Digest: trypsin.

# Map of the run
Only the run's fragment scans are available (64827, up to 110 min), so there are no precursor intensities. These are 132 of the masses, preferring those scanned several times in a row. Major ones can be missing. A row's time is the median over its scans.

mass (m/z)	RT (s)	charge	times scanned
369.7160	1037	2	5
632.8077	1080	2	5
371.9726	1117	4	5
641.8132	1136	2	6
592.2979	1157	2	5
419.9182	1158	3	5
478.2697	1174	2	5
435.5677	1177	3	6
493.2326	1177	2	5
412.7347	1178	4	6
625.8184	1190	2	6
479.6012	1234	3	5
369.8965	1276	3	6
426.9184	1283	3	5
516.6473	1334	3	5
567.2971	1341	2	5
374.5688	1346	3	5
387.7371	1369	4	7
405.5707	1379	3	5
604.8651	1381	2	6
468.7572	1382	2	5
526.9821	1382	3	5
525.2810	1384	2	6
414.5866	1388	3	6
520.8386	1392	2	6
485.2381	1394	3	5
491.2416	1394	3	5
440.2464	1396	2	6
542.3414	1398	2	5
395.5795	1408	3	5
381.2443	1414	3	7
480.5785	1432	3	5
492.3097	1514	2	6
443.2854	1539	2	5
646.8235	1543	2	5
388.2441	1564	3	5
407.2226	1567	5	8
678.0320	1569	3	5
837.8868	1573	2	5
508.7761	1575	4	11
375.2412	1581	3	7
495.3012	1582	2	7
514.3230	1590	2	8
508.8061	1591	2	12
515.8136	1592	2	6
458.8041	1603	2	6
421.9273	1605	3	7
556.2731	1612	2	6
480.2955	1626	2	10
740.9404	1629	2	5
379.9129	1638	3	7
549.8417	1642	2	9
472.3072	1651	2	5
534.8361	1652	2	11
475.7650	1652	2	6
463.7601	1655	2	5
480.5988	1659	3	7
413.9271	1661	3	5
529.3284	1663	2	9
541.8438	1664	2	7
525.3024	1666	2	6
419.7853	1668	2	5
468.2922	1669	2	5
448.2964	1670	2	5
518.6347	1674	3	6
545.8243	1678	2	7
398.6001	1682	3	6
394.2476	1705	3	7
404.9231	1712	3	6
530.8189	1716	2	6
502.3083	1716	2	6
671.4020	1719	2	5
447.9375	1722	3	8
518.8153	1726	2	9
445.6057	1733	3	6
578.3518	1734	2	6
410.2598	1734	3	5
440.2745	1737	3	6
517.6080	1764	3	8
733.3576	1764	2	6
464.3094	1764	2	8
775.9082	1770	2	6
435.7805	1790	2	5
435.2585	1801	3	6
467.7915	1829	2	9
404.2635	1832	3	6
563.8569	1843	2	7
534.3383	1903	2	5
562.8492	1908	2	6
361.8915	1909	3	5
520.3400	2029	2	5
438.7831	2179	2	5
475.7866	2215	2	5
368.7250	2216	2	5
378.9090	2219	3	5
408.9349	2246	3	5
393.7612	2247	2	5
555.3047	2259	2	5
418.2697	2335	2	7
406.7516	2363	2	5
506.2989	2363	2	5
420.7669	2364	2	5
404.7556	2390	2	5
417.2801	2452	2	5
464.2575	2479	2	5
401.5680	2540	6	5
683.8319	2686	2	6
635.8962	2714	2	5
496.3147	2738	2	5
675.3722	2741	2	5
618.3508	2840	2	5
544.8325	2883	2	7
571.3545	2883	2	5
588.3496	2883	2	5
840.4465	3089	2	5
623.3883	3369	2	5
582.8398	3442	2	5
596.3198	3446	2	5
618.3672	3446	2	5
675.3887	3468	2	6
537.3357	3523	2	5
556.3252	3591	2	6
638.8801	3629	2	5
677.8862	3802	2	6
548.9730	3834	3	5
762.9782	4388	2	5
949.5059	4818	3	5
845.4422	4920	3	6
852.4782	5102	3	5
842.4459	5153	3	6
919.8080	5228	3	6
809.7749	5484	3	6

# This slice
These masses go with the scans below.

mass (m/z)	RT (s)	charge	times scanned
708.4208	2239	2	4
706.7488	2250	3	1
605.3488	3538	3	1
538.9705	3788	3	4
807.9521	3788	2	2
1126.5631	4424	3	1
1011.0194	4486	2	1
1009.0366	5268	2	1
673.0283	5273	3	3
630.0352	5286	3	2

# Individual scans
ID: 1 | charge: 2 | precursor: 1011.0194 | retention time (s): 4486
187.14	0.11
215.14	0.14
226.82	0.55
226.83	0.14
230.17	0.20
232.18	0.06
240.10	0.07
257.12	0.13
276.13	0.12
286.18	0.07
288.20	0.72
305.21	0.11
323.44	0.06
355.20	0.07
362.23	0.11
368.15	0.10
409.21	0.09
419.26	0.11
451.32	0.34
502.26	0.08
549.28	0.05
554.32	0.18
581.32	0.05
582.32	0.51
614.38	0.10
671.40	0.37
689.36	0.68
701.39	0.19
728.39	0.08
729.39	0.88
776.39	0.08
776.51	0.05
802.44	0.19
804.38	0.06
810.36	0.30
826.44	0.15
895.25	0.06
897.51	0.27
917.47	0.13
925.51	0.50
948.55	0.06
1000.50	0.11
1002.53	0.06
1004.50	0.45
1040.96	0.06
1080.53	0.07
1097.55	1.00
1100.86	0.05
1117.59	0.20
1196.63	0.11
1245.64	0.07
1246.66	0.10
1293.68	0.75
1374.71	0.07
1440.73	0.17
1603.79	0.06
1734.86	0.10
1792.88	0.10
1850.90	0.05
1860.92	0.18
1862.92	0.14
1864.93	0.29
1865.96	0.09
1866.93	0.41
What each peak is:
- y1 +K(+304.21), 451.32
- y2 +Y, 614.38
- y3 +G, 671.40
- y4 +M, 802.44
- y5 +D, 917.47
- y6 +S, 1004.50
- y7 +L, 1117.59
- y8 +Q, 1245.64
- b2 +TI, 215.14
- b3 +A, 286.18
- b7, 776.39
- b4-H2O, 355.20
- b5-H2O, 502.26
- b9-NH3, 1000.50
- a2, 187.14
- cleaved tag, 305.21
Sequence: TIASFQQQLSDMGYK(+304.21)
Probability: 99%
Competing matches: none

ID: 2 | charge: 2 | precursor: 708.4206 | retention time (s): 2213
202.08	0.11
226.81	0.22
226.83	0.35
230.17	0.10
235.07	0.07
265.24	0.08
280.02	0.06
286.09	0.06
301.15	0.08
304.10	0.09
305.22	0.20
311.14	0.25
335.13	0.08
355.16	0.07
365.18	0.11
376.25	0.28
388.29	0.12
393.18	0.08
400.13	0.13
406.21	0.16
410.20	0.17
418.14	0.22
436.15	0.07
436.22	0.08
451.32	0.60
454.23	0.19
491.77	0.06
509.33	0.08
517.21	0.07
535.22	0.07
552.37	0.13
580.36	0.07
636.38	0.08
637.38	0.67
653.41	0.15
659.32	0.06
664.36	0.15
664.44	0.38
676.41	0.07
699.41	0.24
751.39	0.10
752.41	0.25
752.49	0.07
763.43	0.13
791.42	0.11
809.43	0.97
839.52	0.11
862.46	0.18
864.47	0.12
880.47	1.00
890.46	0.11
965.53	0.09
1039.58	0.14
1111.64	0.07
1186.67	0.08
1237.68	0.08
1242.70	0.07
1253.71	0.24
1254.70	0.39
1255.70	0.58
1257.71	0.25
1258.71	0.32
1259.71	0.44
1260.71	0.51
What each peak is:
- y1 +K(+304.21), 451.32
- y2 +T, 552.37
- y3 +T, 653.41
- y4 +V, 752.49
- y5 +S, 839.52
- b1 +(+304.21)-A, 376.25
- b4 +NSS, 664.36
- b5 +V, 763.43
- b6 +T, 864.47
- b7 +T, 965.53
- cleaved tag, 305.22
Sequence: (+304.21)-ANSSVTTK(+304.21)
Probability: 99%
Competing matches: none

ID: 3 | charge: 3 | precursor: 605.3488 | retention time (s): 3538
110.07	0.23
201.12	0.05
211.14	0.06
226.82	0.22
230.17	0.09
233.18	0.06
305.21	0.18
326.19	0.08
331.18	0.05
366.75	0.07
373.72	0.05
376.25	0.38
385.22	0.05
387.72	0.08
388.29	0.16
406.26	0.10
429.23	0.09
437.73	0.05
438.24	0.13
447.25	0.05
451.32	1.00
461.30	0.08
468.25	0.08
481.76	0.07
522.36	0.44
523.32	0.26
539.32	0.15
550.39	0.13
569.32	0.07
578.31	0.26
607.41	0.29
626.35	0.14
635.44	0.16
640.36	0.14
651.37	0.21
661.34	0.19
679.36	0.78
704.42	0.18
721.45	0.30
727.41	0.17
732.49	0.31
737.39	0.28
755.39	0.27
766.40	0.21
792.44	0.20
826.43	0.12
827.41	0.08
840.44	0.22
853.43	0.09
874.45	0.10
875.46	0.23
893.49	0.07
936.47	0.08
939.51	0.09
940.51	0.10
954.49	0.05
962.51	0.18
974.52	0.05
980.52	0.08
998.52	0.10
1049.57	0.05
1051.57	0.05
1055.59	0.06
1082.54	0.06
What each peak is:
- y1 +K(+304.21), 451.32
- y2 +A, 522.36
- y3 +L, 635.44
- y4 +P, 732.49
- y4(2+), 366.75
- b1 +(+304.21)-A, 376.25
- b2 +F, 523.32
- b3 +Q, 651.37
- b4 +D, 766.40
- b5 +S, 853.43
- b6 +T, 954.49
- b7 +Q, 1082.54
- b6-H2O, 936.47
- cleaved tag, 305.21
Sequence: (+304.21)-AFQDSTQPLAK(+304.21)
Probability: 90%
Competing matches: (+304.21)-AFQDSTQPIAK(+304.21), 10%
Mass alone cannot separate the I and L versions.
Probable second peptide in the scan: (+304.21)-TYAAEVHSGFASLR, charge 3, m/z 604.99; its peaks: b2 569.32, b3 640.36, y7 737.39, b5 840.44, y8 874.45, b6 939.51

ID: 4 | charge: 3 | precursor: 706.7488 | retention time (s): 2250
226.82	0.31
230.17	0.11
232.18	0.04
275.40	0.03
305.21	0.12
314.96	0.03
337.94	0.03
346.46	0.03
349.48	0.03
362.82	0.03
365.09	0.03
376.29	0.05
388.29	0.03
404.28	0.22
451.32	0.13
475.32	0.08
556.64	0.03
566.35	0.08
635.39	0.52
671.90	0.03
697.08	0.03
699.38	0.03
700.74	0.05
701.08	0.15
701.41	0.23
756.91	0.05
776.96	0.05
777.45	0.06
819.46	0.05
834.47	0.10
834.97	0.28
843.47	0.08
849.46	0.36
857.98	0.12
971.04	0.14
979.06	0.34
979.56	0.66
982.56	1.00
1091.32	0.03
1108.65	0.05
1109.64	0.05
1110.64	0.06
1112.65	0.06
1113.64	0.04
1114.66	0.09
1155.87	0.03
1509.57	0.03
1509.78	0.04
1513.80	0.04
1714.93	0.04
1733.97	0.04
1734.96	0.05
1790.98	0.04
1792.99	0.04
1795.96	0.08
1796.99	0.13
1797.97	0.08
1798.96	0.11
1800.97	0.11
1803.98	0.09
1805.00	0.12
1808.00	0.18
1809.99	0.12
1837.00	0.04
What each peak is:
- y1 +K(+304.21), 451.32
- y2 +D, 566.35
- y5(2+) +K(+304.21)RD, 635.39
- y10(2+), 857.98
- b1 +(+304.21)-V, 404.28
- b2 +A, 475.32
- b6, 849.46
- b9(2+) +K(+304.21)RD, 776.96
- b10(2+) +D, 834.47
- y4-H2O, 819.46
- a1, 376.29
- parent-H2O(3+), 700.74
- parent-NH3(3+), 701.08
- cleaved tag, 305.21
- parent-NH3(3+) M+1, 701.41
- b9(2+) M+1, 777.45
Sequence: (+304.21)-VAGTTDK(+304.21)RDDK(+304.21)
Probability: 99%
Competing matches: none

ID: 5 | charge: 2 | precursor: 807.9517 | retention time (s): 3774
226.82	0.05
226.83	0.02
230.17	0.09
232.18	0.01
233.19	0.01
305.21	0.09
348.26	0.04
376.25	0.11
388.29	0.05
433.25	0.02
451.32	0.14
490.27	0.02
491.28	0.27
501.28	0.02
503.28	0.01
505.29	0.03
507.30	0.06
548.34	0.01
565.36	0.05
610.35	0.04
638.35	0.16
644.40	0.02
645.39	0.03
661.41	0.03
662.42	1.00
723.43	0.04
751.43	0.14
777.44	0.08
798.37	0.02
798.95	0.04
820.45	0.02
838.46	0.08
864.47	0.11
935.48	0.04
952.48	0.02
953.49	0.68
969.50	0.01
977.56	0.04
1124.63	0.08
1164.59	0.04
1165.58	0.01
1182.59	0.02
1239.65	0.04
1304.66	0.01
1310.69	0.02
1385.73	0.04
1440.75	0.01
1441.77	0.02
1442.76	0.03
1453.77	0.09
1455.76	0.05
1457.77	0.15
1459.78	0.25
What each peak is:
- y1 +K(+304.21), 451.32
- y2 +N, 565.36
- y3 +P, 662.42
- y4 +D, 777.44
- y5 +S, 864.47
- y6 +L, 977.56
- y7 +F, 1124.63
- y8 +D, 1239.65
- b1 +(+304.21)-A, 376.25
- b2 +D, 491.28
- b3 +F, 638.35
- b4 +L, 751.43
- b5 +S, 838.46
- b6 +D, 953.49
- b8 +PN, 1164.59
- y2-NH3, 548.34
- y3-H2O, 644.40
- y3-NH3, 645.39
- b5-H2O, 820.45
- b6-H2O, 935.48
- a1, 348.26
- a3, 610.35
- a4, 723.43
- parent-H2O(2+), 798.95
- cleaved tag, 305.21
Sequence: (+304.21)-ADFLSDPNK(+304.21)
Probability: 99%
Competing matches: none

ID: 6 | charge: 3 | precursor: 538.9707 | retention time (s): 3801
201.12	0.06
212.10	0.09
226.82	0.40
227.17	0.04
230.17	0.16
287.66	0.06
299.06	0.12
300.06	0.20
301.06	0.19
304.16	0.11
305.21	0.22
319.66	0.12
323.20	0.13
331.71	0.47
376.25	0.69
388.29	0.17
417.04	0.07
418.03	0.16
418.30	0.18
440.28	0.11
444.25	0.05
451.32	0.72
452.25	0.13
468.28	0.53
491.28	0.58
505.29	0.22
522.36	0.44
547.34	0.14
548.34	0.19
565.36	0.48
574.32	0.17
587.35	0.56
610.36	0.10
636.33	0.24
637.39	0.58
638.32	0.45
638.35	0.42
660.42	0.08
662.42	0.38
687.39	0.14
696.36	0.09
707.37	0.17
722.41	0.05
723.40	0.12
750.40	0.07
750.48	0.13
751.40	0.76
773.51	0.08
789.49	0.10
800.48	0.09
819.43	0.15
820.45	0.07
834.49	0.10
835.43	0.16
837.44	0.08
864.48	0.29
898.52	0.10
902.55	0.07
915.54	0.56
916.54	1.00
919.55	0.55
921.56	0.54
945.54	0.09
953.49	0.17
Same neutral mass as scan 5, in a different charge state and at about the same time. Recurring here: that scan's b1, b2, b3, b6, y1, y2, y3 and y5.
What each peak is:
- y1 +K(+304.21), 451.32
- y2 +N, 565.36
- y3 +P, 662.42
- y3(2+), 331.71
- y5 +SD, 864.48
- b1 +(+304.21)-A, 376.25
- b2 +D, 491.28
- b3 +F, 638.35
- b6 +LSD, 953.49
- y2-NH3, 548.34
- y3-NH3(2+), 323.20
- b5-H2O, 820.45
- cleaved tag, 305.21
Sequence: (+304.21)-ADFLSDPNK(+304.21)
Probability: 99%
Competing matches: none

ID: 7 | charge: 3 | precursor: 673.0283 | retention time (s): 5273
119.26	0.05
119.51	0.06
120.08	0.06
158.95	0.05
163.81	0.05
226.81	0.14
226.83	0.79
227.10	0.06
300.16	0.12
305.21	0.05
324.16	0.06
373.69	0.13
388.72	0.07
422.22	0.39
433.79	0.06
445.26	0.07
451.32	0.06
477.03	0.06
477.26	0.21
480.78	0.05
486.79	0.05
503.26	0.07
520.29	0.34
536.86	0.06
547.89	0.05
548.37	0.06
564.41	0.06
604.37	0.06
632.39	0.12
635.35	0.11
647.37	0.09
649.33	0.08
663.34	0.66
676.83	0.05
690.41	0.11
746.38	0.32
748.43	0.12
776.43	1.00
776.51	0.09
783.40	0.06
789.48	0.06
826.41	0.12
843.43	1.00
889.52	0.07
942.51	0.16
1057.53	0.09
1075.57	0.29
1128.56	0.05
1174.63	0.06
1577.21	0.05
What each peak is:
- y4, 520.29
- y5 +E, 649.33
- y6 +P, 746.38
- y6(2+), 373.69
- y7 +P, 843.43
- y7(2+), 422.22
- y8 +V, 942.51
- y9 +D, 1057.53
- y10 +A, 1128.56
- b2 +(+304.21)-GD, 477.26
- b3 +W, 663.34
- b4 +L, 776.43
- b5 +L, 889.52
- b7 +AD, 1075.57
- b8 +V, 1174.63
- y4-NH3, 503.26
- y7-NH3, 826.41
- a3, 635.35
- a4, 748.43
- int. PE, 227.10
- int. LAD, 300.16
- int. PPE, 324.16
- F immonium, 120.08
- cleaved tag, 305.21
Sequence: (+304.21)-GDWLLADVPPEPFTR
Probability: 99%
Competing matches: none

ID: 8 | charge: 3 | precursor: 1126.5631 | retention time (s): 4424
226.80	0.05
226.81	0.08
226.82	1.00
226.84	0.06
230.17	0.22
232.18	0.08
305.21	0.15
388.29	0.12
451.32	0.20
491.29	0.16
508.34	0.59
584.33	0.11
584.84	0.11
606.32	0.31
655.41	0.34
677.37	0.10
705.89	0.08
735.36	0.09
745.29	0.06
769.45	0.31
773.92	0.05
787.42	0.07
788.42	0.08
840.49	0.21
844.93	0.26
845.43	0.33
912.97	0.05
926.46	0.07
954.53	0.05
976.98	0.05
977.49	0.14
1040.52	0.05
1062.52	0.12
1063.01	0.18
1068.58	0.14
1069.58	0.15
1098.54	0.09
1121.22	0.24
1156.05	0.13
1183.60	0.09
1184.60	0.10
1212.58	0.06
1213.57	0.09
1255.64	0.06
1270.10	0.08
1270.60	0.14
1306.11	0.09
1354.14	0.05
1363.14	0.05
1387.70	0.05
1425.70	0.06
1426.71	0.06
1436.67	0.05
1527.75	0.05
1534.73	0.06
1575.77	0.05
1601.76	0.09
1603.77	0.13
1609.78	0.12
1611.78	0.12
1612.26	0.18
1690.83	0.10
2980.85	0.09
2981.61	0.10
What each peak is:
- y1 +K(+304.21), 451.32
- y2 +G, 508.34
- y3 +F, 655.41
- y4 +N, 769.45
- y5 +A, 840.49
- y6 +N, 954.53
- y7 +N, 1068.58
- y8 +D, 1183.60
- y11 +GNA, 1425.70
- b1 +(+304.21)-W, 491.29
- b2 +D, 606.32
- b3 +E, 735.36
- b4(2+) +K(+304.21), 584.33
- b5(2+) +W, 677.37
- b6(2+) +G, 705.89
- b7(2+) +Y, 787.42
- b8(2+) +D, 844.93
- b9(2+) +Y, 926.46
- b10(2+) +T, 976.98
- b12(2+) +GN, 1062.52
- b15(2+) +ADN, 1212.58
- cleaved tag, 305.21
- b4(2+) M+1, 584.84
- b8(2+) M+1, 845.43
- b12(2+) M+1, 1063.01
- y7 M+1, 1069.58
- y8 M+1, 1184.60
- y11 M+1, 1426.71
Sequence: (+304.21)-WDEK(+304.21)WGYDYTGNADNNANFGK(+304.21)
Probability: 99%
Competing matches: none

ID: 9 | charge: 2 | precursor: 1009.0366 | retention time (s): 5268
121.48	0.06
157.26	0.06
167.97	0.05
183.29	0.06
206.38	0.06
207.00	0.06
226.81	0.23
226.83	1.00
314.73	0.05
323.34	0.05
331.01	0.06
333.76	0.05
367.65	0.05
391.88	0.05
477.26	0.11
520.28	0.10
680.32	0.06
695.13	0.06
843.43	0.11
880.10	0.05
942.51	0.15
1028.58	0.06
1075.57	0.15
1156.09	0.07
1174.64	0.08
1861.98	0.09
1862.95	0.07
Same neutral mass as scan 7, at another charge and at about the same time. Shared peaks include scan 7's b2, b7, b8, y4, y7 and y8.
What each peak is:
- y4, 520.28
- y7 +PPE, 843.43
- y8 +V, 942.51
- b2 +(+304.21)-GD, 477.26
- b7, 1075.57
- b8 +V, 1174.64
Sequence: (+304.21)-GDWLLADVPPEPFTR
Probability: 90%
Competing matches: none

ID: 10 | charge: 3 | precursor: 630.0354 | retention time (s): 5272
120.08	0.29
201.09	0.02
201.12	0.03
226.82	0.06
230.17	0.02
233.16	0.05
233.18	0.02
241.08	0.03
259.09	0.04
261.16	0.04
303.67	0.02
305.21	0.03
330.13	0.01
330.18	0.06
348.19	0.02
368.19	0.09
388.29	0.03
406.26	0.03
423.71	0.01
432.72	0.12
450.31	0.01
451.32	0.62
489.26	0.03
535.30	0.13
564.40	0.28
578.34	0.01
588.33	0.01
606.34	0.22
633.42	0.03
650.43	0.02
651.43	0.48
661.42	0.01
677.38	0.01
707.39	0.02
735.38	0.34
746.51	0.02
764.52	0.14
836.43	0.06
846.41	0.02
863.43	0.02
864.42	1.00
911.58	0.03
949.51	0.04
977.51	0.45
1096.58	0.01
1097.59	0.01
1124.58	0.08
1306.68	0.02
What each peak is:
- y1 +K(+304.21), 451.32
- y2 +L, 564.40
- y3 +S, 651.43
- y4 +L, 764.52
- y5 +F, 911.58
- b1 +(+304.21)-T, 406.26
- b2 +E, 535.30
- b3 +A, 606.34
- b4 +E, 735.38
- b5 +E, 864.42
- b6 +L, 977.51
- b7 +F, 1124.58
- y3-H2O, 633.42
- y4-H2O, 746.51
- b3-H2O, 588.33
- b5-H2O, 846.41
- b9-H2O, 1306.68
- a3, 578.34
- a4, 707.39
- a5, 836.43
- a6, 949.51
- a7, 1096.58
- int. EA, 201.09
- int. LS, 201.12
- int. LF-CO, 233.16
- int. EE-H2O, 241.08
- int. EE, 259.09
- int. LF, 261.16
- int. EAE, 330.13
- int. FLS-H2O, 330.18
- int. FLS, 348.19
- F immonium, 120.08
- cleaved tag, 305.21
- a7 M+1, 1097.59
Sequence: (+304.21)-TEAEELFLSLK(+304.21)
Probability: 99%
Competing matches: none

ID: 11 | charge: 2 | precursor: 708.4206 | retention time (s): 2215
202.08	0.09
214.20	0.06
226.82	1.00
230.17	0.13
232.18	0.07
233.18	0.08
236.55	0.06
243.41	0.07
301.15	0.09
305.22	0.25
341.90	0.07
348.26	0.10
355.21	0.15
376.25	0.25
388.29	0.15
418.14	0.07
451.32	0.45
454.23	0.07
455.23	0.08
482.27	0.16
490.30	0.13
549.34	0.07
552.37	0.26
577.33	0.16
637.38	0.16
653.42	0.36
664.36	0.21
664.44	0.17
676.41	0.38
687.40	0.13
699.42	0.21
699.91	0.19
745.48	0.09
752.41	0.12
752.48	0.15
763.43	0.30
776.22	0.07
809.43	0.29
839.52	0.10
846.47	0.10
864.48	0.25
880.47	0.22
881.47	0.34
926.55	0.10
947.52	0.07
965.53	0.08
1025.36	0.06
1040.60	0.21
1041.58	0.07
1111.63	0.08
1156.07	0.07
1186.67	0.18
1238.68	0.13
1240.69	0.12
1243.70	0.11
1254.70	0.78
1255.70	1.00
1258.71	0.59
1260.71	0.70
Same precursor as scan 2 and at about the same time. Shared peaks include scan 2's b4, b5, b6, y1, y2, y3, y4 and y5.
What each peak is:
- y1 +K(+304.21), 451.32
- y2 +T, 552.37
- y3 +T, 653.42
- y4 +V, 752.48
- y5 +S, 839.52
- y6 +S, 926.55
- y7 +N, 1040.60
- b1 +(+304.21)-A, 376.25
- b2 +N, 490.30
- b3 +S, 577.33
- b4 +S, 664.36
- b5 +V, 763.43
- b6 +T, 864.48
- b6-H2O, 846.47
- b7-H2O, 947.52
- a1, 348.26
- a3, 549.34
- parent-H2O(2+), 699.42
- parent-NH3(2+), 699.91
- cleaved tag, 305.22
Sequence: (+304.21)-ANSSVTTK(+304.21)
Probability: 99%
Competing matches: none

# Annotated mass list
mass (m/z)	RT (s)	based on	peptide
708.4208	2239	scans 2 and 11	(+304.21)-ANSSVTTK(+304.21)
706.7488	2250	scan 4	(+304.21)-VAGTTDK(+304.21)RDDK(+304.21)
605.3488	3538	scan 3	(+304.21)-AFQDSTQPLAK(+304.21)
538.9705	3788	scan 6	(+304.21)-ADFLSDPNK(+304.21)
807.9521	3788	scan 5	(+304.21)-ADFLSDPNK(+304.21)
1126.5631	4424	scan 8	(+304.21)-WDEK(+304.21)WGYDYTGNADNNANFGK(+304.21)
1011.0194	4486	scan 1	TIASFQQQLSDMGYK(+304.21)
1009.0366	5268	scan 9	(+304.21)-GDWLLADVPPEPFTR
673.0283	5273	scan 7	(+304.21)-GDWLLADVPPEPFTR
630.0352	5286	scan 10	(+304.21)-TEAEELFLSLK(+304.21)